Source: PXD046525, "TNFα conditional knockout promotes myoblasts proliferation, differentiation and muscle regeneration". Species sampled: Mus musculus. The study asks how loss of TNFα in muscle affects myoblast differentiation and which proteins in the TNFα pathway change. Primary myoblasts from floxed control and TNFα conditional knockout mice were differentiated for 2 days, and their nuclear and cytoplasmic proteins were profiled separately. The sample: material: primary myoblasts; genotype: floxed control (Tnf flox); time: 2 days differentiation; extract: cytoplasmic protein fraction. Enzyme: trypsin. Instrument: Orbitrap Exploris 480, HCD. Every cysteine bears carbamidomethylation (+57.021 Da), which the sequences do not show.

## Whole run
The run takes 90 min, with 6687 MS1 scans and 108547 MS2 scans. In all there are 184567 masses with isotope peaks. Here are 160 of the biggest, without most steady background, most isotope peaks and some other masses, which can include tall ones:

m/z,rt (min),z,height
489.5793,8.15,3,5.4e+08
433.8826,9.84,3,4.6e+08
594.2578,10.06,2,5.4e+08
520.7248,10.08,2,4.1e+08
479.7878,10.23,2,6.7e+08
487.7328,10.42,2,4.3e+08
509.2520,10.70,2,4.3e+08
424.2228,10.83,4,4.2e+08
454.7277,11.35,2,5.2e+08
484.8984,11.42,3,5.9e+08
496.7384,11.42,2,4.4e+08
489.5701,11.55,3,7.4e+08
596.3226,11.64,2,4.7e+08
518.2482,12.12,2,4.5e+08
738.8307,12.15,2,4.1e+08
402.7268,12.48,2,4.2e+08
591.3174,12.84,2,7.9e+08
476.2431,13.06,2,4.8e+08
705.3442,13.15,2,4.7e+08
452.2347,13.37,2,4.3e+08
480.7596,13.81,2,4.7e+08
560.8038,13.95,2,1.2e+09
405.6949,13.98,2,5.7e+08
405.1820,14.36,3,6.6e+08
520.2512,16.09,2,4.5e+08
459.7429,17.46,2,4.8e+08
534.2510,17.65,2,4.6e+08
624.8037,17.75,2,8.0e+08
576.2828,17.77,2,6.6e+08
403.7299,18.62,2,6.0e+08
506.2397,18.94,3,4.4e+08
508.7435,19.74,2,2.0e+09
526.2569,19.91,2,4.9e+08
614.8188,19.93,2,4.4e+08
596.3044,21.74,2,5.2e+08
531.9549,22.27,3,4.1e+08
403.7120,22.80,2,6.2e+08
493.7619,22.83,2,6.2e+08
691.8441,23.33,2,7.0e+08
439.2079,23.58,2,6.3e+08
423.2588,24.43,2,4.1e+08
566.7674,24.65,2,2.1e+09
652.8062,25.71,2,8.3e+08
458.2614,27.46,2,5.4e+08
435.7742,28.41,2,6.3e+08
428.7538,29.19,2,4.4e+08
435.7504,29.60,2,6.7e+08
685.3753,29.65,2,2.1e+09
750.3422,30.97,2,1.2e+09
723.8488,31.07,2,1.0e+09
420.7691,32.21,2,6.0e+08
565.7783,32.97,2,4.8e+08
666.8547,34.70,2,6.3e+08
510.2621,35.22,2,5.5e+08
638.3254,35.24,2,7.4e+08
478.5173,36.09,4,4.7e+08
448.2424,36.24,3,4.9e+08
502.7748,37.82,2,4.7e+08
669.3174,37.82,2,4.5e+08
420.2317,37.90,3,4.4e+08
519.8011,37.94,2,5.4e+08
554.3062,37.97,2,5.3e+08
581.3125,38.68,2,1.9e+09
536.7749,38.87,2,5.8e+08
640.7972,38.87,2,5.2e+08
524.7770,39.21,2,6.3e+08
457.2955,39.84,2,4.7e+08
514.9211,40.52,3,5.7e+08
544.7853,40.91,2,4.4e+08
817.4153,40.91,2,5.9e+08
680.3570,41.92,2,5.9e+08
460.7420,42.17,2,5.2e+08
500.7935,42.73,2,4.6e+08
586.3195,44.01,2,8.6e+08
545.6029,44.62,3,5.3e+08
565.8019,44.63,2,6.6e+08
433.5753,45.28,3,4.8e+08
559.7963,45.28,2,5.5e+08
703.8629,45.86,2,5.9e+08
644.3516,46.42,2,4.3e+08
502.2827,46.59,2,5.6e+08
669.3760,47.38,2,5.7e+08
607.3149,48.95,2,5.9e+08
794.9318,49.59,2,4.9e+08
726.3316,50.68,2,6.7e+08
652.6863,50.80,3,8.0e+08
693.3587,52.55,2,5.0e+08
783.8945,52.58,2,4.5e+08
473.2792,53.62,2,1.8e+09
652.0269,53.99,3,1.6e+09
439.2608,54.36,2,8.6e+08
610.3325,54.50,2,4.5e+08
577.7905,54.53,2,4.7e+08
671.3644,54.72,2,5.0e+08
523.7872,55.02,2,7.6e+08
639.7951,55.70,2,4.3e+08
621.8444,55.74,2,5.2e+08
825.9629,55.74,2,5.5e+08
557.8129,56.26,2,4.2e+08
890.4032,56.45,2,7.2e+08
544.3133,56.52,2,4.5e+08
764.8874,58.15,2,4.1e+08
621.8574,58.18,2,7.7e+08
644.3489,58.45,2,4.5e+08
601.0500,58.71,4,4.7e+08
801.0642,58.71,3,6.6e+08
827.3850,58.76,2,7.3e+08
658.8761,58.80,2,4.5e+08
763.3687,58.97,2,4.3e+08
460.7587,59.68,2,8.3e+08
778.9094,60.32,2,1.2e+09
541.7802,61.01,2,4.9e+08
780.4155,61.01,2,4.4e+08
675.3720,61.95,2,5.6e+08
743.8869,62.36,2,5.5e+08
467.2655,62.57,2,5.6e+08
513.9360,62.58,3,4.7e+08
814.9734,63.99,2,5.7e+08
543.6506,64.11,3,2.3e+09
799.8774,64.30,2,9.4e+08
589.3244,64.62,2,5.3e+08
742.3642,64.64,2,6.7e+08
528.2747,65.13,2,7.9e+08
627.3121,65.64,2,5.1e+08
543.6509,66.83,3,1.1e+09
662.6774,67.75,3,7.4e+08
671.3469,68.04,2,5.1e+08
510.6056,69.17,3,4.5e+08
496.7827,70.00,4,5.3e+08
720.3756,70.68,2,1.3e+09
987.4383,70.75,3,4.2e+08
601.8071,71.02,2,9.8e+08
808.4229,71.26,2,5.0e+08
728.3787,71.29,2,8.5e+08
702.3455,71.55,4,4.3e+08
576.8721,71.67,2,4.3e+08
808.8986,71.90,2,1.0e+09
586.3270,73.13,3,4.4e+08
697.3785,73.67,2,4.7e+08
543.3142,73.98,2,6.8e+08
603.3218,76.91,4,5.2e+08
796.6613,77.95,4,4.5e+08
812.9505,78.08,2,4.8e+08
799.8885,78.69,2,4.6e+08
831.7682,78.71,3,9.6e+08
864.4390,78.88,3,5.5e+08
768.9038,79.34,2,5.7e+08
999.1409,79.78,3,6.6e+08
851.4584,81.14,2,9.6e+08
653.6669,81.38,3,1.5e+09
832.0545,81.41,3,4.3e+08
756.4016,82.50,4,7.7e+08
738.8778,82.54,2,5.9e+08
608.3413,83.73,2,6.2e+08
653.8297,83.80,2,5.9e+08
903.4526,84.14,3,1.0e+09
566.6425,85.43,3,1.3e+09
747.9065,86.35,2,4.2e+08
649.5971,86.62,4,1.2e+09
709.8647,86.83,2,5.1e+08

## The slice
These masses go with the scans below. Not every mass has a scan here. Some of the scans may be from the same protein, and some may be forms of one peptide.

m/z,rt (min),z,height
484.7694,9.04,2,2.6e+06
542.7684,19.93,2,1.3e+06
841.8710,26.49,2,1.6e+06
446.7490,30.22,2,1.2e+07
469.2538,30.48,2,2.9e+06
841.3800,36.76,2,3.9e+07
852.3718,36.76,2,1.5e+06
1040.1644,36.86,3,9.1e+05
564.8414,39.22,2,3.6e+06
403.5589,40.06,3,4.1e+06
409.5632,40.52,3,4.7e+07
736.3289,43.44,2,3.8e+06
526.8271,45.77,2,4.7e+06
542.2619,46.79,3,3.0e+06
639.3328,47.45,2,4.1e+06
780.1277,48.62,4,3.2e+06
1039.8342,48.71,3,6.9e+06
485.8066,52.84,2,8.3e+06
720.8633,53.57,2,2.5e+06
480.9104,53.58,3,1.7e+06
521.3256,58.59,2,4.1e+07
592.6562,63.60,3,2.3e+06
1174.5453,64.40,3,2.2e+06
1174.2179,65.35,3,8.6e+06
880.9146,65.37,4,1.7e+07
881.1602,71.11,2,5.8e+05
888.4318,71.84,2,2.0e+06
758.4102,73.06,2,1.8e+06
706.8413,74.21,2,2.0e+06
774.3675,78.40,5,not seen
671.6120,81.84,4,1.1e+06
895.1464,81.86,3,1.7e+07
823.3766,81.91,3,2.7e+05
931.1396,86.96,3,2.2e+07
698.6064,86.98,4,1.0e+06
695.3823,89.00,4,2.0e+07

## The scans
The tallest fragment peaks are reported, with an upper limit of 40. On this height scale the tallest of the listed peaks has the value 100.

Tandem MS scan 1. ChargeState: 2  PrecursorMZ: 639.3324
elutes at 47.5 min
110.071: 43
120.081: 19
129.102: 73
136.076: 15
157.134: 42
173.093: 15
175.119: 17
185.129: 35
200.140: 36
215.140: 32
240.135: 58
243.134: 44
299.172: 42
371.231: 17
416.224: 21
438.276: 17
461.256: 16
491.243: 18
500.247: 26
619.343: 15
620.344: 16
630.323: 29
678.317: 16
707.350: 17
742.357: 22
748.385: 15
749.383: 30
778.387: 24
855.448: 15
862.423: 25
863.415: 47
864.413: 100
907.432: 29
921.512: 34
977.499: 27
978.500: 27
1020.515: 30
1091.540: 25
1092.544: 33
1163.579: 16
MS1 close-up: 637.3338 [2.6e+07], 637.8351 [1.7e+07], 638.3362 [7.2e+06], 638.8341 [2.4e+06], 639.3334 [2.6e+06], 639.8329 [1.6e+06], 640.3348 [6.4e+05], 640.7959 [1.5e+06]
Best match: EKLEAYQHLF, probability 0.98
Peak assignments: y3 at 416.224; y5 at 707.350; y6 at 778.387; y7 at 907.432; y8 at 1020.515; b3 at 371.231; b7 at 862.423; b8++ at 500.247; b2-H2O at 240.135; b8-H2O++ at 491.243; p-H2O++ at 630.323; immonium H at 110.071; immonium F at 120.081; immonium Y at 136.076

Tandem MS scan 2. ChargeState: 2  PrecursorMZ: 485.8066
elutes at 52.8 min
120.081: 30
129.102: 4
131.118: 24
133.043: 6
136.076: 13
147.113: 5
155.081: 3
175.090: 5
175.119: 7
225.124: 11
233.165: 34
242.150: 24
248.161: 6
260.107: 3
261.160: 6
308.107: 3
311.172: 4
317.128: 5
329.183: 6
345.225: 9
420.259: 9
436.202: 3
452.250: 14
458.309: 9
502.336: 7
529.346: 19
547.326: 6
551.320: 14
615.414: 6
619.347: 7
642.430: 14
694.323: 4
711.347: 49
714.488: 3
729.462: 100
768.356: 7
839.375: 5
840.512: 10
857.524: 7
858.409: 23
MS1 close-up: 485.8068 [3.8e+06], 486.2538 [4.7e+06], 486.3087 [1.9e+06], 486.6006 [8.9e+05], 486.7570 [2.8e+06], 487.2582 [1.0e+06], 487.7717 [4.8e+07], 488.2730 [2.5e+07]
Best match: LQSLALGLR, probability 0.99
Peak assignments: y1 at 175.119; y3 at 345.225; y4 at 458.309; y5 at 529.346; y6 at 642.430; y7 at 729.462; y8 at 857.524; b2 at 242.150; b3 at 329.183; y8-H2O++ at 420.259; b2-NH3 at 225.124; b3-H2O at 311.172

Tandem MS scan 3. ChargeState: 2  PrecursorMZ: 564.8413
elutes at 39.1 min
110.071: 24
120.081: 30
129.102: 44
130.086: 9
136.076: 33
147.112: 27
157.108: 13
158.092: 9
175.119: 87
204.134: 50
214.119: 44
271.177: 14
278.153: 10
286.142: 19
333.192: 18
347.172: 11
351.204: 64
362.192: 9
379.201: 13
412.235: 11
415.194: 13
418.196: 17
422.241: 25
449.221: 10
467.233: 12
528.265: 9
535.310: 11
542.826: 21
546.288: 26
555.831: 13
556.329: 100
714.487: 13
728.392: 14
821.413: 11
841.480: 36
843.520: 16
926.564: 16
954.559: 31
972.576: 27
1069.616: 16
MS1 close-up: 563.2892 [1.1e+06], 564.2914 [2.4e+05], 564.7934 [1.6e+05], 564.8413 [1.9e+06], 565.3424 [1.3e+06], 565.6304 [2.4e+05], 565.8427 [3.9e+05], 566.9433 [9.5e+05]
Best match: REEVITLIR, probability 0.99
Peak assignments: y1 at 175.119; y6 at 714.487; y7 at 843.520; y8 at 972.576; b3 at 415.194; b6 at 728.392; b7 at 841.480; b8 at 954.559; y1-H2O at 157.108; y1-NH3 at 158.092; y2-NH3 at 271.177; b7-H2O++ at 412.235; a8 at 926.564; p-H2O++ at 555.831; p-NH3++ at 556.329

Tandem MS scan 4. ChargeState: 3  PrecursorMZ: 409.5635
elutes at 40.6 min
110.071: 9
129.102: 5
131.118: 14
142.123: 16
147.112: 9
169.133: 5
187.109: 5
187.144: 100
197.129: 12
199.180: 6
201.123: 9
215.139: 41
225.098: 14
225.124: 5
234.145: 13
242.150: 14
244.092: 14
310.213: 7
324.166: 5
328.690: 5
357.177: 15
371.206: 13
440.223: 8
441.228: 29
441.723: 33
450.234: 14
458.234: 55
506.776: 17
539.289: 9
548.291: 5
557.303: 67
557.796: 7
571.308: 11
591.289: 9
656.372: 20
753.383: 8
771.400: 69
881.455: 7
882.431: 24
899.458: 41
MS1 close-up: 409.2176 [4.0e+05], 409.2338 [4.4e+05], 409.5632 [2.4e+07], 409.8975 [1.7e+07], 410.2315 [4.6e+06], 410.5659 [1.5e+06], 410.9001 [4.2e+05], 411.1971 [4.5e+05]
Best match: ITLQDVVSHSK, probability 0.99
Peak assignments: y1 at 147.112; y2 at 234.145; y3 at 371.206; y4 at 458.234; y5 at 557.303; y6 at 656.372; y6++ at 328.690; y7 at 771.400; y8 at 899.458; y8++ at 450.234; y9++ at 506.776; b2 at 215.139; b5 at 571.308; y1-H2O at 129.102; y4-H2O at 440.223; y5-H2O at 539.289; y7-H2O at 753.383; y8-H2O at 881.455; y8-NH3 at 882.431; y8-H2O++ at 441.228; y8-NH3++ at 441.723; y10-H2O++ at 548.291; b2-H2O at 197.129; b3-H2O at 310.213; a2 at 187.144; int VS at 187.109; int SH at 225.098; int LQ at 242.150; int QD at 244.092; int VSH at 324.166; int LQD at 357.177; immonium H at 110.071

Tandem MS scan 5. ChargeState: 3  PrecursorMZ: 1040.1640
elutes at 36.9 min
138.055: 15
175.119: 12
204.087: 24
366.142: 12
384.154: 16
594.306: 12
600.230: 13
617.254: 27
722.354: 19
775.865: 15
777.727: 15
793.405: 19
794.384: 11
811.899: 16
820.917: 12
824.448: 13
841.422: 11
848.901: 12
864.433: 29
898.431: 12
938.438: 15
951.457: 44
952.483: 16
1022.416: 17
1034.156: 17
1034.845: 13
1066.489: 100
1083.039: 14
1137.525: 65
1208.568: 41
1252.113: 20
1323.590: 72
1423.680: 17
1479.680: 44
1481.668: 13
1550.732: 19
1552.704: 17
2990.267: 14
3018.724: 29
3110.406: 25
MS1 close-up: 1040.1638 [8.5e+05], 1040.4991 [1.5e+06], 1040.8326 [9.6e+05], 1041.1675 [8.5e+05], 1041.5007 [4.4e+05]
Best match: QSGQTDPLQKEEVQAGVDAAN[Deamidated]SAAQQYQR, probability 0.99
Peak assignments: y1 at 175.119; y4 at 594.306; y5 at 722.354; y6 at 793.405; y7 at 864.433; y8 at 951.457; y9 at 1066.489; y10 at 1137.525; y11 at 1208.568; y12 at 1323.590; y14 at 1479.680; y15 at 1550.732; y15++ at 775.865; y26++ at 1423.680; b6 at 617.254; b16++ at 848.901; b17++ at 898.431; b4-NH3 at 384.154; b6-NH3 at 600.230; b9-NH3 at 938.438; b15-NH3++ at 811.899; p-H2O+++ at 1034.156

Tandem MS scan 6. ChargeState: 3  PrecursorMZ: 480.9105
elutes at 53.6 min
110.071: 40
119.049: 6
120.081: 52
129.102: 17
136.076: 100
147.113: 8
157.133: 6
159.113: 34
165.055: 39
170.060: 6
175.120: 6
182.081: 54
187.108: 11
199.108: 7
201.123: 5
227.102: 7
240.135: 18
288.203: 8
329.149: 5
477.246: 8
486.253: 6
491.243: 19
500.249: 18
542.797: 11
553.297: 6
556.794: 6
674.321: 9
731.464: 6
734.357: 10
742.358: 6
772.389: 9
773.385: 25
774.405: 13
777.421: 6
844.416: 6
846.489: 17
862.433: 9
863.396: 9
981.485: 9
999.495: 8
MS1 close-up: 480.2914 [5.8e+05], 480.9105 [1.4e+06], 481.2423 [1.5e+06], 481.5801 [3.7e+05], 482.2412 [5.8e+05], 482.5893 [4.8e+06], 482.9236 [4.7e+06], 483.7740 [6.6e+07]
Best match: EKLEAYQHLFY, probability 0.80; alternatively another sequence or form, probability 0.20
Peak assignments: y1 at 182.081; y2 at 329.149; b7 at 862.433; b8 at 999.495; b8++ at 500.249; b9++ at 556.794; b2-H2O at 240.135; b5-H2O at 553.297; b7-H2O at 844.416; b8-H2O at 981.485; b8-H2O++ at 491.243; immonium H at 110.071; immonium F at 120.081; immonium Y at 136.076

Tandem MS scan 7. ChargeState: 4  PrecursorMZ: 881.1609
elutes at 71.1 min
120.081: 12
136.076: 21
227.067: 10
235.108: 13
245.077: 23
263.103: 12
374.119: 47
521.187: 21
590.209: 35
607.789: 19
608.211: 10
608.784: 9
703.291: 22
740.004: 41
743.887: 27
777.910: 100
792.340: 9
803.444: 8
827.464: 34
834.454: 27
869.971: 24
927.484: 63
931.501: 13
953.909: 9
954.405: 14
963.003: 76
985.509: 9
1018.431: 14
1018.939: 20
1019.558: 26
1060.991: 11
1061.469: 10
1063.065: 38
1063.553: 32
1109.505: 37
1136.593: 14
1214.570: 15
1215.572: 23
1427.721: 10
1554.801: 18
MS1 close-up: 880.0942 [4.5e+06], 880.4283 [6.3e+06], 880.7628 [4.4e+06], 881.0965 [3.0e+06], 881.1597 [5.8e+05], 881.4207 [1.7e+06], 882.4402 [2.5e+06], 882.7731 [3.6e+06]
Best match: GGYHYYHN[Deamidated]LETQAGGWAEPPDFVQNSVQLSR, probability 0.45; alternatively another sequence or form, probability 0.55
Peak assignments: y7 at 803.444; y8 at 931.501; y13++ at 743.887; b17++ at 953.909; b18++ at 1018.431; immonium F at 120.081; immonium Y at 136.076; b17++ iso1 at 954.405; b18++ iso1 at 1018.939

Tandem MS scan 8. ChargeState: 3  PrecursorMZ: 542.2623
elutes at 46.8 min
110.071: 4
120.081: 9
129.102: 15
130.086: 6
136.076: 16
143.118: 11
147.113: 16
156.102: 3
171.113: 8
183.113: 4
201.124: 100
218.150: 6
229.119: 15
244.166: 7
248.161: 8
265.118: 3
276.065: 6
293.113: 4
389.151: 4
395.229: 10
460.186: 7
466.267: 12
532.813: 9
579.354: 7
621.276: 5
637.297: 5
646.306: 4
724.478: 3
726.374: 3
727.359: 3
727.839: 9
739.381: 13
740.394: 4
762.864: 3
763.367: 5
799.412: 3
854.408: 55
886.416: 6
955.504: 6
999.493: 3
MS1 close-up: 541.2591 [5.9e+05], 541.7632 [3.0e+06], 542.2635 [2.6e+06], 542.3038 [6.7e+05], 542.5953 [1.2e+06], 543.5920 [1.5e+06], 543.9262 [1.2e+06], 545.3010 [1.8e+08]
Best match: VAYEYLCHLEEAK, probability 0.99
Peak assignments: y1 at 147.113; y2 at 218.150; y6 at 726.374; y7 at 886.416; y8 at 999.493; y10++ at 646.306; y11++ at 727.839; y12++ at 763.367; b2 at 171.113; b6 at 739.381; y1-H2O at 129.102; y1-NH3 at 130.086; y2-NH3 at 201.124; y10-H2O++ at 637.297; a2 at 143.118; int YE-CO at 265.118; int YE at 293.113; immonium H at 110.071; immonium Y at 136.076

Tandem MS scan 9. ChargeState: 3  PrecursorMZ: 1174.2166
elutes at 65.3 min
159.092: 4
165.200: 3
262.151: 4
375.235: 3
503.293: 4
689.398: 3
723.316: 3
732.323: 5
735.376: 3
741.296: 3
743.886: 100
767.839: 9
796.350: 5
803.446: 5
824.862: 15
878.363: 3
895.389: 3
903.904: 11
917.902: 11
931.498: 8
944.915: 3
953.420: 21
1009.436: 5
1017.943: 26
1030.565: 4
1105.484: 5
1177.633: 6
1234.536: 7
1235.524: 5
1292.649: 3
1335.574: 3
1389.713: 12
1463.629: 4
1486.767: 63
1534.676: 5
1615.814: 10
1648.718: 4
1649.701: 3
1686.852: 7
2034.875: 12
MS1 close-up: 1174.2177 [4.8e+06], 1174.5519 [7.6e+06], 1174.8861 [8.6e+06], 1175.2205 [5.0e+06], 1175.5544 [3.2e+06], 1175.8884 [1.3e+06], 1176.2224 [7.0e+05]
Best match: GGYHYYHNLETQAGGWAEPPDFVQNSVQLSR, probability 0.99
Peak assignments: y2 at 262.151; y3 at 375.235; y4 at 503.293; y6 at 689.398; y7 at 803.446; y8 at 931.498; y9 at 1030.565; y10 at 1177.633; y11 at 1292.649; y12 at 1389.713; y13 at 1486.767; y13++ at 743.886; y14 at 1615.814; y15 at 1686.852; b6 at 741.296; b7 at 878.363; b9 at 1105.484; b10 at 1234.536; b11 at 1335.574; b12 at 1463.629; b12++ at 732.323; b13 at 1534.676; b13++ at 767.839; b14++ at 796.350; b15 at 1648.718; b15++ at 824.862; b16++ at 917.902; b17++ at 953.420; b18 at 2034.875; b18++ at 1017.943; y13-NH3++ at 735.376; b12-H2O++ at 723.316; b17-NH3++ at 944.915; b18-NH3++ at 1009.436; immonium W at 159.092

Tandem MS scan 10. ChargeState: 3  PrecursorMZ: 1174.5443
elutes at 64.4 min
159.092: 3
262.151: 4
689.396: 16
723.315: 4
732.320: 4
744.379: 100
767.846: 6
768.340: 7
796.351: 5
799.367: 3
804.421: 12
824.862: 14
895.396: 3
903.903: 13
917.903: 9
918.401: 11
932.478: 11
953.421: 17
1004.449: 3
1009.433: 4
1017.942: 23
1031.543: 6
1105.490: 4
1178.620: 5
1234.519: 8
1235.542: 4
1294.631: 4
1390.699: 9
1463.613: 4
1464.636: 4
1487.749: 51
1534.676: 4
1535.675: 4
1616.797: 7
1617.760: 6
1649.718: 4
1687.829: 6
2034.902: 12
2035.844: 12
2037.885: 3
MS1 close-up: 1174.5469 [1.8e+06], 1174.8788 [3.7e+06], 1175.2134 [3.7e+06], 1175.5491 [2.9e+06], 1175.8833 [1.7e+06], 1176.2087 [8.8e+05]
Relative to scan 9, this peptide measures about 0.98 Da heavier. Recurring here: that scan's b13++, b14++, b15++, b16++, b17++, b18++, y2 and y6. Shifted by that mass: that scan's y7 to 804.421, y8 to 932.478, y9 to 1031.543, y10 to 1178.620, y12 to 1390.699.
Best match: GGYHYYHNLETQAGGWAEPPDFVQN[Deamidated]SVQLSR, probability 0.99
Peak assignments: y2 at 262.151; y6 at 689.396; y7 at 804.421; y8 at 932.478; y9 at 1031.543; y10 at 1178.620; y12 at 1390.699; y13 at 1487.749; y13++ at 744.379; y14 at 1616.797; y15 at 1687.829; b9 at 1105.490; b10 at 1234.519; b12++ at 732.320; b13 at 1534.676; b13++ at 767.846; b14++ at 796.351; b15++ at 824.862; b16++ at 917.903; b17++ at 953.421; b18++ at 1017.942; b12-H2O++ at 723.315; b18-NH3++ at 1009.433; immonium W at 159.092; b16++ iso1 at 918.401; b13 iso1 at 1535.675

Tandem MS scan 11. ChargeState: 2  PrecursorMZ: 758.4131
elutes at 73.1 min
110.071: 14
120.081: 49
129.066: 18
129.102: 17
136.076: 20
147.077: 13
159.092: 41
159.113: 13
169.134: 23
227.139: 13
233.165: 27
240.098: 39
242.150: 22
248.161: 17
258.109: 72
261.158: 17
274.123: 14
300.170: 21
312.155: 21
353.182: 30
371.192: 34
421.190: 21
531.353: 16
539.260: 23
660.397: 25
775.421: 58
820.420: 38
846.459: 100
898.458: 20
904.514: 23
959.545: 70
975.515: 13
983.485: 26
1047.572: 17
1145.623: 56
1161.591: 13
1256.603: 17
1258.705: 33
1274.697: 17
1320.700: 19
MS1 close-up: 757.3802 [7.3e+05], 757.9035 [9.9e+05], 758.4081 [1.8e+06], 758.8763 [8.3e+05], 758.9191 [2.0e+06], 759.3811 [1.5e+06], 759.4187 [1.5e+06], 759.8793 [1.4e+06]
Best match: EQLWLAN[Deamidated]EGLITK, probability 0.90
Peak assignments: y2 at 248.161; y5 at 531.353; y6 at 660.397; y7 at 775.421; y8 at 846.459; y9 at 959.545; y10 at 1145.623; y11 at 1258.705; b2 at 258.109; b3 at 371.192; y1-H2O at 129.102; b2-H2O at 240.098; b3-H2O at 353.182; b4-H2O at 539.260; int QL at 242.150; int LW at 300.170; immonium W at 159.092

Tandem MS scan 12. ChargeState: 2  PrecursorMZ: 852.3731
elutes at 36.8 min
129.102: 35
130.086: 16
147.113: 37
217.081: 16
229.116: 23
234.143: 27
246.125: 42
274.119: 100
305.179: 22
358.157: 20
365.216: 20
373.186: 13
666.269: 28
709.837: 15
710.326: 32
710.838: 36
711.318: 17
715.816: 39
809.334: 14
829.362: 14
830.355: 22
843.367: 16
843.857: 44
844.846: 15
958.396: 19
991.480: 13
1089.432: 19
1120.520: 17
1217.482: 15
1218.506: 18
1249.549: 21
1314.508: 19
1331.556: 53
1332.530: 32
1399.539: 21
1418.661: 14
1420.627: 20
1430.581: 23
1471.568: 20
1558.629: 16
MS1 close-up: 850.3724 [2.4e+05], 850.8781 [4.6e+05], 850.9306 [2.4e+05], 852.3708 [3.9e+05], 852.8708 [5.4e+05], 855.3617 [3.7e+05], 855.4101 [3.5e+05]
Best match: SWVNQMESQTGEASK plus a sodium ion in place of a proton (+21.982 Da), site not determined, probability 0.90
Peak assignments: y1 at 147.113; y2 at 234.143; y3 at 305.179; y8 at 829.362; y9 at 958.396; y10 at 1089.432; y11 at 1217.482; y12 at 1331.556; y12++ at 666.269; y13++ at 715.816; b2 at 274.119; b3 at 373.186; b12 at 1399.539; y1-H2O at 129.102; y1-NH3 at 130.086; y12-NH3 at 1314.508; a2 at 246.125; p-H2O++ at 843.367; p-NH3++ at 843.857; int ES at 217.081

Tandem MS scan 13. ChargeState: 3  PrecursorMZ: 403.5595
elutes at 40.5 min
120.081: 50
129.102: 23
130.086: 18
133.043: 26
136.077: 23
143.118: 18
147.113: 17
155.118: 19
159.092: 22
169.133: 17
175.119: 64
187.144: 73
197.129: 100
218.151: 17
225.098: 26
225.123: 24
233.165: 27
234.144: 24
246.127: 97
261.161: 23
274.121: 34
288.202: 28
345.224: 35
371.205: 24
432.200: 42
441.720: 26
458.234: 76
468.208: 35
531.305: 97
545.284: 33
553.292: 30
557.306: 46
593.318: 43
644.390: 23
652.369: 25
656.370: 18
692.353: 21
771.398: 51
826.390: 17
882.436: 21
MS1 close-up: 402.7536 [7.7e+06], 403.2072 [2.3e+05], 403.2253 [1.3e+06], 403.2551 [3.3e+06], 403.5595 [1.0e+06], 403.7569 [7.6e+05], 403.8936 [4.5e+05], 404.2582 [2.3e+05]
Against scan 4, the neutral mass is about 18.01 Da lighter. Shared peaks include that scan's y1, y2, y3, y4, y5, y6 and y7. Shifted by that mass: scan 4's b2 to 197.129, b5 to 553.292.
Best match: IT[Dehydrated]LQDVVSHSK, probability 0.85; alternatively another sequence or form, probability 0.15
Peak assignments: y1 at 147.113; y2 at 234.144; y3 at 371.205; y4 at 458.234; y5 at 557.306; y6 at 656.370; y7 at 771.398; b2 at 197.129; b5 at 553.292; b6 at 652.369; y1-H2O at 129.102; y1-NH3 at 130.086; y8-NH3 at 882.436; y8-NH3++ at 441.720; a2 at 169.133

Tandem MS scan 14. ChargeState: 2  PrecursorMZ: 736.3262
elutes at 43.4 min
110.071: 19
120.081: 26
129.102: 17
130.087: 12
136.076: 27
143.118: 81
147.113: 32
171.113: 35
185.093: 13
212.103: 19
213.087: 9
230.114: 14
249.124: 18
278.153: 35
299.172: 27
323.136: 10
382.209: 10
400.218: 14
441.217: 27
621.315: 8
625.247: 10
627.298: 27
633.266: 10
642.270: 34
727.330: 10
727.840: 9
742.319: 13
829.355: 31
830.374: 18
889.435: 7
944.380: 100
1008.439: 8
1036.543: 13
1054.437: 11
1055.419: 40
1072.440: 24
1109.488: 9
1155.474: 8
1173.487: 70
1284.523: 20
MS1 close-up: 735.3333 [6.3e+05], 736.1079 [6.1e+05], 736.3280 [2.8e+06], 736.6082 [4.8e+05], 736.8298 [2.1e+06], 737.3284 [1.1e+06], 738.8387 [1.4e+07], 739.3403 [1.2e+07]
Best match: GLQTQN[Deamidated]SDWYMK, probability 0.90
Peak assignments: y1 at 147.113; y2 at 278.153; y3 at 441.217; y4 at 627.298; y5 at 742.319; y6 at 829.355; y7 at 944.380; y8 at 1072.440; y9 at 1173.487; b2 at 171.113; b3 at 299.172; b4 at 400.218; y1-H2O at 129.102; y1-NH3 at 130.087; y8-H2O at 1054.437; y8-NH3 at 1055.419; y9-H2O at 1155.474; y10-NH3 at 1284.523; y10-H2O++ at 642.270; b4-H2O at 382.209; a2 at 143.118; p-H2O++ at 727.330; int QT-H2O at 212.103; int QT at 230.114; immonium Y at 136.076

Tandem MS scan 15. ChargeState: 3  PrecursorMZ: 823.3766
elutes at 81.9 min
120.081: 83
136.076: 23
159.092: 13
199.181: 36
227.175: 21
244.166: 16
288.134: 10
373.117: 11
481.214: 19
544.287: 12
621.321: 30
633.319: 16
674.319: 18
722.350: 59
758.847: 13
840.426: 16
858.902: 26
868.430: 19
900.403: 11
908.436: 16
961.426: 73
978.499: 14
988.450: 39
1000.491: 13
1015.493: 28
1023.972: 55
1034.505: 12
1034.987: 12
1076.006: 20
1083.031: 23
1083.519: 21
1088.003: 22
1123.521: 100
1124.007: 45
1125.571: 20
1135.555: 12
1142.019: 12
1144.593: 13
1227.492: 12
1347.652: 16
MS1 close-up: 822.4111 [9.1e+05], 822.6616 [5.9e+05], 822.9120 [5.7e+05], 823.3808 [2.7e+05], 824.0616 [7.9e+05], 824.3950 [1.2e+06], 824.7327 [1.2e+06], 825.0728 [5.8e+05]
Best match: unidentified

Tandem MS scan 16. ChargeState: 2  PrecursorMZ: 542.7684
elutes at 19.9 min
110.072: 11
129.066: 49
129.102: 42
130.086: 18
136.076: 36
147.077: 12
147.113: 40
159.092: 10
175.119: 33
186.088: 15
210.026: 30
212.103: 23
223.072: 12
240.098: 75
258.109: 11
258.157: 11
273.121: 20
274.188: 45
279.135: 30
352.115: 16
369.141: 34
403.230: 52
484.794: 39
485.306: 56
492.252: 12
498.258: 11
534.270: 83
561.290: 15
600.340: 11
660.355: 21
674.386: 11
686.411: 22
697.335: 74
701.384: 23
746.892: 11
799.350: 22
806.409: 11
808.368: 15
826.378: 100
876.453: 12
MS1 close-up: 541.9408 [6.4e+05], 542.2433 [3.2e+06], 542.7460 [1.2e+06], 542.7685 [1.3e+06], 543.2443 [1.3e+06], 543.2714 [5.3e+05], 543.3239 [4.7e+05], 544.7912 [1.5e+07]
Best match: [Gln->pyro-Glu]-QSGQTDPLQK, probability 0.90
Peak assignments: y1 at 147.113; y4 at 485.306; y5 at 600.340; y6 at 701.384; y1-H2O at 129.102; y1-NH3 at 130.086

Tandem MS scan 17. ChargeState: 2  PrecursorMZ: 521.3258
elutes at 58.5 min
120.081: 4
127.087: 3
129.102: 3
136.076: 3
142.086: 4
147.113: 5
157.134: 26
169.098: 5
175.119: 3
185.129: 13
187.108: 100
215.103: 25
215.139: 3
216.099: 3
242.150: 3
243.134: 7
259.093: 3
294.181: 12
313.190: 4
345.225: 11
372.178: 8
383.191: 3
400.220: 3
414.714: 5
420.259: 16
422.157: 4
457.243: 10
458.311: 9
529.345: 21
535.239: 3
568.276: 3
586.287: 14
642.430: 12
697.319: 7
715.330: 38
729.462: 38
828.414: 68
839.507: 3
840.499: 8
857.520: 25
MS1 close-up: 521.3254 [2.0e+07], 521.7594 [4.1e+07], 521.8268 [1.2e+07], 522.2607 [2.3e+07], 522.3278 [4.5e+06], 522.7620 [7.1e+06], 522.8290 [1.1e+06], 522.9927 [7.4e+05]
Against scan 2, the neutral mass is about 71.04 Da heavier. Shared peaks include scan 2's y1, y3, y4, y5, y6, y7 and y8. Moved by the same mass: scan 2's b2 to 313.190 (b3 here), b3 to 400.220 (b4 here).
Best match: ALQSLALGLR, probability 0.99
Peak assignments: y1 at 175.119; y3 at 345.225; y4 at 458.311; y5 at 529.345; y6 at 642.430; y7 at 729.462; y8 at 857.520; b2 at 185.129; b3 at 313.190; b4 at 400.220; y8-H2O at 839.507; y8-NH3 at 840.499; y8-H2O++ at 420.259; b4-NH3 at 383.191; a2 at 157.134; int ALG at 242.150
Looks chimeric with: DVIEEYFK (2+, m/z 521.76): y1 at 147.113; b2 at 215.103; y2 at 294.181; y3 at 457.243; y4 at 586.287; y5 at 715.330; y6 at 828.414

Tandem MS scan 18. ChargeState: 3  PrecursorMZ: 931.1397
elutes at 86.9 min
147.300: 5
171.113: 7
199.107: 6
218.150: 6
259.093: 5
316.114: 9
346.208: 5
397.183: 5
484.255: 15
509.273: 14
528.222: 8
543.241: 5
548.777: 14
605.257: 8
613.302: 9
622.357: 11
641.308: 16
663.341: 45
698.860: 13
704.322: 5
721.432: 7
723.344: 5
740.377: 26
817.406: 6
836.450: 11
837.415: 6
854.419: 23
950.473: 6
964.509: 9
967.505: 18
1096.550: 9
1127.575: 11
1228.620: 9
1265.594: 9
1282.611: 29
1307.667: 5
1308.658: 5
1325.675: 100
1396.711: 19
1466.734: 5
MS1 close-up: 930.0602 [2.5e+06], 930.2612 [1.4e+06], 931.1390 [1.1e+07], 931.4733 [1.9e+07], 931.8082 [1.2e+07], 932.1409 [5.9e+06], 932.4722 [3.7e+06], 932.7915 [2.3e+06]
Best match: NPNAMLVNLEEGLAPTYQDVLYQAK, probability 0.95
Peak assignments: y2 at 218.150; y3 at 346.208; y4 at 509.273; y5 at 622.357; y6 at 721.432; y7 at 836.450; y8 at 964.509; y9 at 1127.575; y10 at 1228.620; y11 at 1325.675; y11++ at 663.341; y12 at 1396.711; y12++ at 698.860; b4 at 397.183; b5 at 528.222; b6 at 641.308; b7 at 740.377; b8 at 854.419; b9 at 967.505; b10 at 1096.550; b12 at 1282.611; b14 at 1466.734; y11-H2O at 1307.667; y11-NH3 at 1308.658; b7-NH3 at 723.344; b9-NH3 at 950.473; b12-NH3 at 1265.594; int GL at 171.113; int PT at 199.107; int EE at 259.093; int EEG at 316.114; int PTYQD at 605.257; int PTYQDV at 704.322

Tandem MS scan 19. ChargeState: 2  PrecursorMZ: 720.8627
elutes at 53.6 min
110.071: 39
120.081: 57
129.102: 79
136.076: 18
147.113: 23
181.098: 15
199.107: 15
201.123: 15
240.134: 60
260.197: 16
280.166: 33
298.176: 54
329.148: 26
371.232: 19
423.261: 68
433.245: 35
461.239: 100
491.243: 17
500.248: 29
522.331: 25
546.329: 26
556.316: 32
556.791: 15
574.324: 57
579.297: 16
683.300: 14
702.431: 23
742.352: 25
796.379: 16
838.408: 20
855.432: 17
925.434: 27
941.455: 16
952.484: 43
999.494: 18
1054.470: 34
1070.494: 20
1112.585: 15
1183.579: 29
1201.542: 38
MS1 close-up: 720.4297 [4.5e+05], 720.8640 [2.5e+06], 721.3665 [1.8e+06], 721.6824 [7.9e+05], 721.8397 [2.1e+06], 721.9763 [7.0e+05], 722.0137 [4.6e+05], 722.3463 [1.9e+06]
Compared with scan 1, the neutral mass is about 163.06 Da heavier. Recurring here: scan 1's b3 and b8++. Shifted by that mass: scan 1's y3 to 579.297 (y4 here), y6 to 941.455 (y7 here), y7 to 1070.494 (y8 here), y8 to 1183.579 (y9 here).
Best match: EKLEAYQHLFY, probability 0.99
Peak assignments: y2 at 329.148; y4 at 579.297; y7 at 941.455; y8 at 1070.494; y9 at 1183.579; b3 at 371.232; b8 at 999.494; b8++ at 500.248; b9 at 1112.585; b9++ at 556.791; b2-H2O at 240.134; b8-H2O++ at 491.243; immonium H at 110.071; immonium F at 120.081; immonium Y at 136.076

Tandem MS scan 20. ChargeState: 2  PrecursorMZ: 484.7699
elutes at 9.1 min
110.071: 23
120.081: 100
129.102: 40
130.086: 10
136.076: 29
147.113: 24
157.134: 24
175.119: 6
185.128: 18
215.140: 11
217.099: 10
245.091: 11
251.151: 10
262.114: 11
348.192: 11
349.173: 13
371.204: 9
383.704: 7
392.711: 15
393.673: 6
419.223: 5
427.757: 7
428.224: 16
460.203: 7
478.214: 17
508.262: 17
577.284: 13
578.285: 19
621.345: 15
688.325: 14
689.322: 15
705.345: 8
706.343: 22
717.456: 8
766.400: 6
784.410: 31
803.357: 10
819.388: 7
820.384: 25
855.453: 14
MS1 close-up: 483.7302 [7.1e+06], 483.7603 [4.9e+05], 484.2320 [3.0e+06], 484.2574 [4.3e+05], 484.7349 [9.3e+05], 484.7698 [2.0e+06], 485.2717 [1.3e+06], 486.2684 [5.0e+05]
Best match: LAYLHSHK, probability 0.99
Peak assignments: y1 at 147.113; y3 at 371.204; y4 at 508.262; y5 at 621.345; y6 at 784.410; y6++ at 392.711; y7 at 855.453; y7++ at 428.224; b2 at 185.128; b3 at 348.192; y1-H2O at 129.102; y1-NH3 at 130.086; y6-H2O at 766.400; y6-H2O++ at 383.704; y7-H2O++ at 419.223; a2 at 157.134; int LH at 251.151; immonium H at 110.071; immonium Y at 136.076
Looks chimeric with: FNQVESDK (2+, m/z 483.73): y3 at 349.173; y4 at 478.214; y5 at 577.284; y6 at 705.345; y7 at 819.388

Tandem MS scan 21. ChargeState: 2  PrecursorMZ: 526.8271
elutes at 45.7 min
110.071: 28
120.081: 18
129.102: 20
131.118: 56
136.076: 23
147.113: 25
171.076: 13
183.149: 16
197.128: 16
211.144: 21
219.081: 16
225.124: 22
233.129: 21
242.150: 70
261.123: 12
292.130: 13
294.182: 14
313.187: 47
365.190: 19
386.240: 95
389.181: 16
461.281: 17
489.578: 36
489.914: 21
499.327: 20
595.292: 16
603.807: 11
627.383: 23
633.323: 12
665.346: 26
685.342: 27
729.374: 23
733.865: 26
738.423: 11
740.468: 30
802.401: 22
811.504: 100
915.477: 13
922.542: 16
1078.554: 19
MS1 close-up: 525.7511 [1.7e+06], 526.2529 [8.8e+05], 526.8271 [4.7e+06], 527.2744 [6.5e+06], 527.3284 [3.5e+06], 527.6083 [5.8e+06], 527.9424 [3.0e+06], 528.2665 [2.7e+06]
Best match: LQALQIPAAK, probability 0.99
Peak assignments: y1 at 147.113; y4 at 386.240; y5 at 499.327; y6 at 627.383; y7 at 740.468; y8 at 811.504; b2 at 242.150; b3 at 313.187; y1-H2O at 129.102; y9-NH3 at 922.542; b2-NH3 at 225.124; int IP-CO at 183.149; int IP at 211.144

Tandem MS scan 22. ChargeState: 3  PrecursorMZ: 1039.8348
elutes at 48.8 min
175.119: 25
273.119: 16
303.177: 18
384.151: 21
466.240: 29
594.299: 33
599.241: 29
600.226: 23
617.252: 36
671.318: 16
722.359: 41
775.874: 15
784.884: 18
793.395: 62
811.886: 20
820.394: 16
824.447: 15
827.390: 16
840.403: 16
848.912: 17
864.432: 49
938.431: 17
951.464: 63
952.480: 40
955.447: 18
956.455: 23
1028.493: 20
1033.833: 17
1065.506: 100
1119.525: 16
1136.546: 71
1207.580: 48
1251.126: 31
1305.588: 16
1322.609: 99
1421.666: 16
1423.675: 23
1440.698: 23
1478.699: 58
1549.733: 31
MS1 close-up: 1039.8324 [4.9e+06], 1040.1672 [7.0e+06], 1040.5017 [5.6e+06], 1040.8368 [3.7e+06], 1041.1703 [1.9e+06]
Compared with scan 5, the neutral mass is about 0.99 Da lighter. Shared peaks include that scan's b6, b16++, y1, y4, y5, y6, y7 and y8. Shifted by that mass: that scan's y9 to 1065.506, y10 to 1136.546, y11 to 1207.580, y12 to 1322.609, y14 to 1478.699.
Best match: QSGQTDPLQKEEVQAGVDAANSAAQQYQR, probability 0.99
Peak assignments: y1 at 175.119; y2 at 303.177; y3 at 466.240; y4 at 594.299; y5 at 722.359; y6 at 793.395; y7 at 864.432; y8 at 951.464; y9 at 1065.506; y10 at 1136.546; y11 at 1207.580; y12 at 1322.609; y13 at 1421.666; y14 at 1478.699; y15 at 1549.733; y23++ at 1251.126; b3 at 273.119; b6 at 617.252; b8 at 827.390; b9 at 955.447; b12++ at 671.318; b13 at 1440.698; b14++ at 784.884; b15++ at 820.394; b16++ at 848.912; y10-NH3 at 1119.525; y12-NH3 at 1305.588; b4-NH3 at 384.151; b6-H2O at 599.241; b6-NH3 at 600.226; b13-NH3 at 1423.675; b14-H2O++ at 775.874; b15-NH3++ at 811.886; b16-NH3++ at 840.403; p-H2O+++ at 1033.833

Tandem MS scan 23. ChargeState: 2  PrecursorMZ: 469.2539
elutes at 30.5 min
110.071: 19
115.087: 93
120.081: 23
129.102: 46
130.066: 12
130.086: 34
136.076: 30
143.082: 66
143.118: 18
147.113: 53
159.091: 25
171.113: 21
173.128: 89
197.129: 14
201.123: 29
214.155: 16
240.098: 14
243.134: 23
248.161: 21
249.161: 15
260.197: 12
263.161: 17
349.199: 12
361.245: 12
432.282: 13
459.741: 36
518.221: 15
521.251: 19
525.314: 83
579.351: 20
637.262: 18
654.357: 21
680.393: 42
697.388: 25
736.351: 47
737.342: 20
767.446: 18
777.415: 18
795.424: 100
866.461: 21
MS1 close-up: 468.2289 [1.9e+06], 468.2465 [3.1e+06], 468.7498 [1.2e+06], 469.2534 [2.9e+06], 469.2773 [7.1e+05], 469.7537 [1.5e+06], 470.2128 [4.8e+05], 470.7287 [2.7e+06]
Best match: AADTFTALK, probability 0.98
Peak assignments: y1 at 147.113; y2 at 260.197; y4 at 432.282; y5 at 579.351; y6 at 680.393; y7 at 795.424; y8 at 866.461; b2 at 143.082; y1-H2O at 129.102; y1-NH3 at 130.086; y7-H2O at 777.415; b3-H2O at 240.098; a2 at 115.087; immonium F at 120.081

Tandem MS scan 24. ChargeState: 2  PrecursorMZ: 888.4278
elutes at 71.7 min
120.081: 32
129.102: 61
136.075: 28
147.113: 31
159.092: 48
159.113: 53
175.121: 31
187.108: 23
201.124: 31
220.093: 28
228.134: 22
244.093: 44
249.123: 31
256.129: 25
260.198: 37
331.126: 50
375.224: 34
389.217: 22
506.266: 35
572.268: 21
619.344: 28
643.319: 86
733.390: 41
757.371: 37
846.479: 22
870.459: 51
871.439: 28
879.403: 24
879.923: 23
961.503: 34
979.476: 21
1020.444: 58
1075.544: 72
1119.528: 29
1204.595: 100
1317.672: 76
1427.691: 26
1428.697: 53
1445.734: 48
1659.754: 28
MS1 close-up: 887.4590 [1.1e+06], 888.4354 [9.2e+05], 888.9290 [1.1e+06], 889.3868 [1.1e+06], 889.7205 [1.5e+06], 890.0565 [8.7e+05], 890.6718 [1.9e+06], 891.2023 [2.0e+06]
Best match: SN[Deamidated]QQLENDLNLMDIK, probability 0.95
Peak assignments: y1 at 147.113; y2 at 260.198; y3 at 375.224; y4 at 506.266; y5 at 619.344; y6 at 733.390; y7 at 846.479; y8 at 961.503; y9 at 1075.544; y10 at 1204.595; y11 at 1317.672; y12 at 1445.734; b3 at 331.126; b5 at 572.268; y1-H2O at 129.102; y12-NH3 at 1428.697; p-NH3++ at 879.923; int LN at 228.134; int N[Deamidated]Q at 244.093

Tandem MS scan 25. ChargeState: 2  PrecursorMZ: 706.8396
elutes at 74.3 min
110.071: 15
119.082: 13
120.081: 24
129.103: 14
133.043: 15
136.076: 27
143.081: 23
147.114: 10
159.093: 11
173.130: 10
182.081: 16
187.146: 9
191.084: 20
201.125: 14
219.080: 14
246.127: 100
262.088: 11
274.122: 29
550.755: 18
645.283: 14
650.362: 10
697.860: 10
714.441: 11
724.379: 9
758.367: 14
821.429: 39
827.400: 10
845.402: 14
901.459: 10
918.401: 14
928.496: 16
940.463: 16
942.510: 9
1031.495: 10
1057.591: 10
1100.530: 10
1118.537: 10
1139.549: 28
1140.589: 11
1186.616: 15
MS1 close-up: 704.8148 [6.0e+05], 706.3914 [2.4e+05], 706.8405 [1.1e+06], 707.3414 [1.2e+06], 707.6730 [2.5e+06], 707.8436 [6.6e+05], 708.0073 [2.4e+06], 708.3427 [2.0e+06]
Best match: CIYCIHALSLY, probability 0.45; alternatively another sequence or form, probability 0.55
Peak assignments: y1 at 182.081; y9 at 1139.549; b2 at 274.122; b7 at 918.401; b8 at 1031.495; b9-H2O++ at 550.755; a1 at 133.043; a2 at 246.127; immonium H at 110.071; immonium Y at 136.076

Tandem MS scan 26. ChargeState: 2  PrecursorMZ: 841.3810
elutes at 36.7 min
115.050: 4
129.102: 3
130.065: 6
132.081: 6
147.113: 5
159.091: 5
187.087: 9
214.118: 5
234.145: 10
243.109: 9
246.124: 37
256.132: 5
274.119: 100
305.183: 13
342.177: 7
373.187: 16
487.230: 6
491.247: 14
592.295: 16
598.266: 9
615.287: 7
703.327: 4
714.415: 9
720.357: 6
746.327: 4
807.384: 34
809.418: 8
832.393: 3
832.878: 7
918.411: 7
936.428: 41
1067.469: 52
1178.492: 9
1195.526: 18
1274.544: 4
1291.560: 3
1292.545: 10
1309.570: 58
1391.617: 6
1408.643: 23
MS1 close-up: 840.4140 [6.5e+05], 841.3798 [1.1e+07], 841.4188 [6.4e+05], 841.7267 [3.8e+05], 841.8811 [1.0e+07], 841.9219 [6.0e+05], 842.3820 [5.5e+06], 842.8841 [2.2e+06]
Against scan 12, this peptide measures about 21.98 Da lighter. The peaks in common include that scan's b2, b3, y1, y2 and y3. Moved by the same mass: that scan's y8 to 807.384, y9 to 936.428, y10 to 1067.469, y12 to 1309.570.
Best match: SWVNQMESQTGEASK, probability 0.99
Peak assignments: y1 at 147.113; y2 at 234.145; y3 at 305.183; y5 at 491.247; y6 at 592.295; y7 at 720.357; y8 at 807.384; y9 at 936.428; y10 at 1067.469; y11 at 1195.526; y11++ at 598.266; y12 at 1309.570; y13 at 1408.643; b2 at 274.119; b3 at 373.187; b4 at 487.230; b5 at 615.287; b6 at 746.327; y1-H2O at 129.102; y7-NH3 at 703.327; y9-H2O at 918.411; y11-NH3 at 1178.492; y12-H2O at 1291.560; y12-NH3 at 1292.545; y13-NH3 at 1391.617; a2 at 246.124; int VN at 214.118; int NQ at 243.109; int VNQ at 342.177; immonium W at 159.091

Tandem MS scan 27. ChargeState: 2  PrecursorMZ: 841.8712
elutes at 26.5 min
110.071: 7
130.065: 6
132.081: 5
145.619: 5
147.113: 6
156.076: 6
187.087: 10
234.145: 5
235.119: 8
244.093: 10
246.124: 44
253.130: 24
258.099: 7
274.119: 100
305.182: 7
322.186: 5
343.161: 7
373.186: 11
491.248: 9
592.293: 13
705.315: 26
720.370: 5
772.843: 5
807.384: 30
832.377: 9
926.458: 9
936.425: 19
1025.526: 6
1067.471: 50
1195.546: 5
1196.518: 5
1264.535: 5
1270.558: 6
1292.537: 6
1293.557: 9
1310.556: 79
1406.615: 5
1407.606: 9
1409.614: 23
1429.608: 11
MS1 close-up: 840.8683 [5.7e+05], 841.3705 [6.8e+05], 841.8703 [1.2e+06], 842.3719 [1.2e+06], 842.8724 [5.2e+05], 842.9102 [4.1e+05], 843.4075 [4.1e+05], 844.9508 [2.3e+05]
Compared with scan 26, the neutral mass is about 0.98 Da heavier. Shared peaks include scan 26's y1, y2, y3, y5, y6, y8, y9 and y10. Shifted by that mass: that scan's y12 to 1310.556, y13 to 1409.614.
Best match: SWVN[Deamidated]QMESQTGEASK, probability 0.90; alternatively SWVNQ[Deamidated]MESQTGEASK, probability 0.10
Positional isomers that this scan does not fully resolve.
Peak assignments under the best match: y1 at 147.113; y2 at 234.145; y3 at 305.182; y5 at 491.248; y6 at 592.293; y8 at 807.384; y9 at 936.425; y10 at 1067.471; y12 at 1310.556; y13 at 1409.614; y13++ at 705.315; b2 at 274.119; b3 at 373.186; y12-H2O at 1292.537; a2 at 246.124; int N[Deamidated]Q at 244.093; int VN[Deamidated]Q at 343.161

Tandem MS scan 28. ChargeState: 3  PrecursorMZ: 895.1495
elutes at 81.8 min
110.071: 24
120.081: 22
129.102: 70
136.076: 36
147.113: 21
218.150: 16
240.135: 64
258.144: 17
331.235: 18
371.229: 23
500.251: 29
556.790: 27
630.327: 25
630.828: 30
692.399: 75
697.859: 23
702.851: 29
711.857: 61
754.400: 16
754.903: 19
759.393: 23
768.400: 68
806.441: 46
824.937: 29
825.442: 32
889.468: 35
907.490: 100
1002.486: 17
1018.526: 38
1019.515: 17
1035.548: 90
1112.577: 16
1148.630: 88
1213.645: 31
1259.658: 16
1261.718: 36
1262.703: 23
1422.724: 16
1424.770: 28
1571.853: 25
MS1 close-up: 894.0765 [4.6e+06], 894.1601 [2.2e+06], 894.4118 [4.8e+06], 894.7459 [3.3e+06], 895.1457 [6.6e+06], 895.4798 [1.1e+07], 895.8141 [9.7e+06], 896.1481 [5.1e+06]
Against scan 19, the neutral mass is about 1242.72 Da heavier. Shared peaks include scan 19's b3, b8++, b9 and b9++. Shifted by that mass: scan 19's y2 to 1571.853 (y13 here).
Best match: EKLEAYQHLFYLLQTNPTYLAK, probability 0.90
Peak assignments: y1 at 147.113; y2 at 218.150; y3 at 331.235; y6 at 692.399; y7 at 806.441; y8 at 907.490; y9 at 1035.548; y10 at 1148.630; y11 at 1261.718; y12 at 1424.770; y13 at 1571.853; y20++ at 1213.645; b2 at 258.144; b3 at 371.229; b8++ at 500.251; b9 at 1112.577; b9++ at 556.790; b10++ at 630.327; b11++ at 711.857; b12++ at 768.400; b13++ at 824.937; y1-H2O at 129.102; y9-NH3 at 1018.526; b2-H2O at 240.135; b11-H2O++ at 702.851; b12-H2O++ at 759.393; p-NH3+++ at 889.468; immonium H at 110.071; immonium F at 120.081; immonium Y at 136.076; b10++ iso1 at 630.828; b13++ iso1 at 825.442

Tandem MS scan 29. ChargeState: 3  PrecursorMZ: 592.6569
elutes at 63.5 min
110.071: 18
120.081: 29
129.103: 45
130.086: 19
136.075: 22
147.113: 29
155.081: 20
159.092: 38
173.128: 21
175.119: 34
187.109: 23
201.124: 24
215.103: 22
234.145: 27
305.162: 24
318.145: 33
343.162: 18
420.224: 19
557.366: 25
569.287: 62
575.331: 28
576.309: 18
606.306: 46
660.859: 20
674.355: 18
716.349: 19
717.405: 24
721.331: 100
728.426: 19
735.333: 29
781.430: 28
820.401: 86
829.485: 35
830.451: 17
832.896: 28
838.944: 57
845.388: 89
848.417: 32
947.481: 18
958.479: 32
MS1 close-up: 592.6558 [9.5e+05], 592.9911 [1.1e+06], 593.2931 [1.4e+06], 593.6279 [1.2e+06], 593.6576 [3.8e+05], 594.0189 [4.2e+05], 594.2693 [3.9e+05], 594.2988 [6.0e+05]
Best match: VDQIQEIVTGNPTVIK + a sodium ion in place of a proton (+21.982 Da) (site open), probability 0.90
Peak assignments: y1 at 147.113; y5 at 557.366; y7 at 728.426; y8 at 829.485; y12++ at 660.859; y13++ at 717.405; y14++ at 781.430; y15++ at 838.944; b2 at 215.103; b3 at 343.162; b6 at 735.333; b7 at 848.417; b8 at 947.481; y1-H2O at 129.103; y1-NH3 at 130.086; a2 at 187.109

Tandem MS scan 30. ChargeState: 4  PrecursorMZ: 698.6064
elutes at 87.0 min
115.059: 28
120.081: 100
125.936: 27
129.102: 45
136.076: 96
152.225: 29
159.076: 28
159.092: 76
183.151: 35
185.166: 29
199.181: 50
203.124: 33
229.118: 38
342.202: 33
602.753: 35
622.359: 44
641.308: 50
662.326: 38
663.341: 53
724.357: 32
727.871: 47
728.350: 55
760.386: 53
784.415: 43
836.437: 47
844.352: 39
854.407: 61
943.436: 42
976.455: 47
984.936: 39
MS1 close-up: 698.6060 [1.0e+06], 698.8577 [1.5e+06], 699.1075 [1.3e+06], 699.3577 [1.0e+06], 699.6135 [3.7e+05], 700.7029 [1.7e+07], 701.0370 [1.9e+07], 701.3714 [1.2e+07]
The same neutral mass as scan 18, at another charge and at about the same time. Recurring here: scan 18's b6, b8, y5, y7 and y11++.
Best match: NPNAMLVNLEEGLAPTYQDVLYQAK, probability 0.60; alternatively another sequence or form, probability 0.40
Peak assignments: y5 at 622.359; y7 at 836.437; y11++ at 663.341; b6 at 641.308; b8 at 854.407; y1-H2O at 129.102; immonium Y at 136.076

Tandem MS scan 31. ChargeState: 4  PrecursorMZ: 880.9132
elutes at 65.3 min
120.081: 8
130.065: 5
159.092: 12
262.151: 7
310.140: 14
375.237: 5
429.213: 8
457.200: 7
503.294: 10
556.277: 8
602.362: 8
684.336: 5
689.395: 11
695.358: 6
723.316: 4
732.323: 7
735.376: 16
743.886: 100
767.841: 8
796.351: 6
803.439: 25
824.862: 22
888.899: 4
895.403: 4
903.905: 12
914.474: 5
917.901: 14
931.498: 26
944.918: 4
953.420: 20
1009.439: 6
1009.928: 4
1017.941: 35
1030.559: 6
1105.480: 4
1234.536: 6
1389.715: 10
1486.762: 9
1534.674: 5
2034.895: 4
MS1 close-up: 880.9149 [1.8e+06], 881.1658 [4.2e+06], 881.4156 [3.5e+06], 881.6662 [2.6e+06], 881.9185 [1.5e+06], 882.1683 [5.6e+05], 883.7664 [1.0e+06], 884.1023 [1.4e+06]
The same neutral mass as scan 9, at another charge and at about the same time. Shared peaks include that scan's y4, y6, y7, y8, y9, y12, y13 and y13++.
Best match: GGYHYYHNLETQAGGWAEPPDFVQNSVQLSR, probability 0.99
Peak assignments: y2 at 262.151; y3 at 375.237; y4 at 503.294; y5 at 602.362; y6 at 689.395; y7 at 803.439; y8 at 931.498; y9 at 1030.559; y12 at 1389.715; y12++ at 695.358; y13 at 1486.762; y13++ at 743.886; b9 at 1105.480; b10 at 1234.536; b12++ at 732.323; b13 at 1534.674; b13++ at 767.841; b14++ at 796.351; b15++ at 824.862; b16++ at 917.901; b17++ at 953.420; b18++ at 1017.941; y8-NH3 at 914.474; y13-NH3++ at 735.376; b12-H2O++ at 723.316; int PPD at 310.140; int VQNS at 429.213; int PPDFV at 556.277; int PPDFVQ at 684.336; immonium F at 120.081; immonium W at 159.092

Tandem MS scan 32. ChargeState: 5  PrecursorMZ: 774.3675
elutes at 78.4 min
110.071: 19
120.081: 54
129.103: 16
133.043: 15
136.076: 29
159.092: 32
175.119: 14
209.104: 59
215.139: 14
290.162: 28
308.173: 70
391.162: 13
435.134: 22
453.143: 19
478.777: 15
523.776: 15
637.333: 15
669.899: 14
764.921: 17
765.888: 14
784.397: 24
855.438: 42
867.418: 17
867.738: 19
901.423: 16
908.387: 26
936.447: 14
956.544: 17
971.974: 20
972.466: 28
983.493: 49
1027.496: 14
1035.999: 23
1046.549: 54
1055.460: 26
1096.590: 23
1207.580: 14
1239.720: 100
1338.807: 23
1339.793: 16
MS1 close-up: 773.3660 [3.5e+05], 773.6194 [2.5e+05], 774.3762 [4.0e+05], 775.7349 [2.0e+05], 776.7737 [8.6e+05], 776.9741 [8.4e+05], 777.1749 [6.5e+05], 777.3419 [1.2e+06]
Best match: AQAHAEN[Deamidated]NAFITWNDIQACVDHVNLVVHEEHER, probability 0.30; alternatively AQAHAENN[Deamidated]AFITWNDIQACVDHVNLVVHEEHER, probability 0.25; alternatively another sequence or form, probability 0.45
Positional isomers that this scan does not fully resolve.
Peak assignments under the best match: y1 at 175.119; y15++ at 936.447; y16++ at 971.974; y17++ at 1035.999; b9 at 908.387; b10 at 1055.460; y17-NH3++ at 1027.496; immonium H at 110.071; immonium F at 120.081; immonium C(cam) at 133.043; immonium W at 159.092

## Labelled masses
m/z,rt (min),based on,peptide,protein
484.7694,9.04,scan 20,LAYLHSHK,Iqgap1
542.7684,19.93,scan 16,[Gln->pyro-Glu]-QSGQTDPLQK,Iqgap1
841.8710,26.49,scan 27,SWVN[Deamidated]QMESQTGEASK (site uncertain),Iqgap1
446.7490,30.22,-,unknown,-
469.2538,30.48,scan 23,AADTFTALK,Iqgap1
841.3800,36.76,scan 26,SWVNQMESQTGEASK,Iqgap1
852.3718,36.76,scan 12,SWVNQMESQTGEASK with a sodium ion in place of a proton (+21.982 Da); the site is not settled,Iqgap1
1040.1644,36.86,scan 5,QSGQTDPLQKEEVQAGVDAAN[Deamidated]SAAQQYQR,Iqgap1
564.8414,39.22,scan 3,REEVITLIR,Iqgap1
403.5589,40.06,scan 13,IT[Dehydrated]LQDVVSHSK,Iqgap1
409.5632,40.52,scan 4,ITLQDVVSHSK,Iqgap1
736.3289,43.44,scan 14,GLQTQN[Deamidated]SDWYMK,Iqgap1
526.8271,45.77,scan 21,LQALQIPAAK,Iqgap1
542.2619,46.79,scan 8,VAYEYLCHLEEAK,Iqgap1
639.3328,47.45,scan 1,EKLEAYQHLF,Iqgap1
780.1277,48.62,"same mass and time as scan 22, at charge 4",QSGQTDPLQKEEVQAGVDAANSAAQQYQR,Iqgap1
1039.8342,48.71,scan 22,QSGQTDPLQKEEVQAGVDAANSAAQQYQR,Iqgap1
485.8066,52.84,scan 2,LQSLALGLR,Iqgap1
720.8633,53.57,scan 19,EKLEAYQHLFY,Iqgap1
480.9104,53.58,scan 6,EKLEAYQHLFY (uncertain),"Iqgap1, if the peptide is right"
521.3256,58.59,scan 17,ALQSLALGLR,Iqgap1
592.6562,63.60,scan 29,VDQIQEIVTGNPTVIK with a sodium ion in place of a proton (+21.982 Da) (unlocalised),Iqgap1
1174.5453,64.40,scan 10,GGYHYYHNLETQAGGWAEPPDFVQN[Deamidated]SVQLSR,Iqgap1
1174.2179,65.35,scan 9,GGYHYYHNLETQAGGWAEPPDFVQNSVQLSR,Iqgap1
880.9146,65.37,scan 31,GGYHYYHNLETQAGGWAEPPDFVQNSVQLSR,Iqgap1
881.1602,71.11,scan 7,GGYHYYHN[Deamidated]LETQAGGWAEPPDFVQNSVQLSR (only a guess),"Iqgap1, if the peptide is right"
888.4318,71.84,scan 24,SN[Deamidated]QQLENDLNLMDIK,Iqgap1
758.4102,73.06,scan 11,EQLWLAN[Deamidated]EGLITK,Iqgap1
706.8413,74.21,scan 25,CIYCIHALSLY (only a guess),"Iqgap1, if the peptide is right"
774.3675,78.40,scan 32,AQAHAEN[Deamidated]NAFITWNDIQACVDHVNLVVHEEHER (only a guess),"Iqgap1, if the peptide is right"
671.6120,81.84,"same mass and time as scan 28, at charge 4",EKLEAYQHLFYLLQTNPTYLAK,Iqgap1
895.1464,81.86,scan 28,EKLEAYQHLFYLLQTNPTYLAK,Iqgap1
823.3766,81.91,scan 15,unknown,-
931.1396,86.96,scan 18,NPNAMLVNLEEGLAPTYQDVLYQAK,Iqgap1
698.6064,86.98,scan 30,NPNAMLVNLEEGLAPTYQDVLYQAK (uncertain),"Iqgap1, if the peptide is right"
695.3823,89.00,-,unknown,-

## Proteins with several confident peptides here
- Scans 1, 2, 3, 4, 5, 8, 9, 10, 11, 12, 13, 14, 16, 17, 18, 19, 20, 21, 22, 23, 24, 26, 27, 28, 29 and 31: 20 peptides of Ras GTPase-activating-like protein IQGAP1 (Iqgap1, Q9JKF1). These scans cover residues 39-51, 233-266, 327-348, 359-387, 558-567, 692-722, 739-751, 799-806, 893-916, 925-935, 967-988, 1038-1053 and 1097-1111 of its 1657 residues. Scans 6, 7, 25, 30 and 32 may belong here too.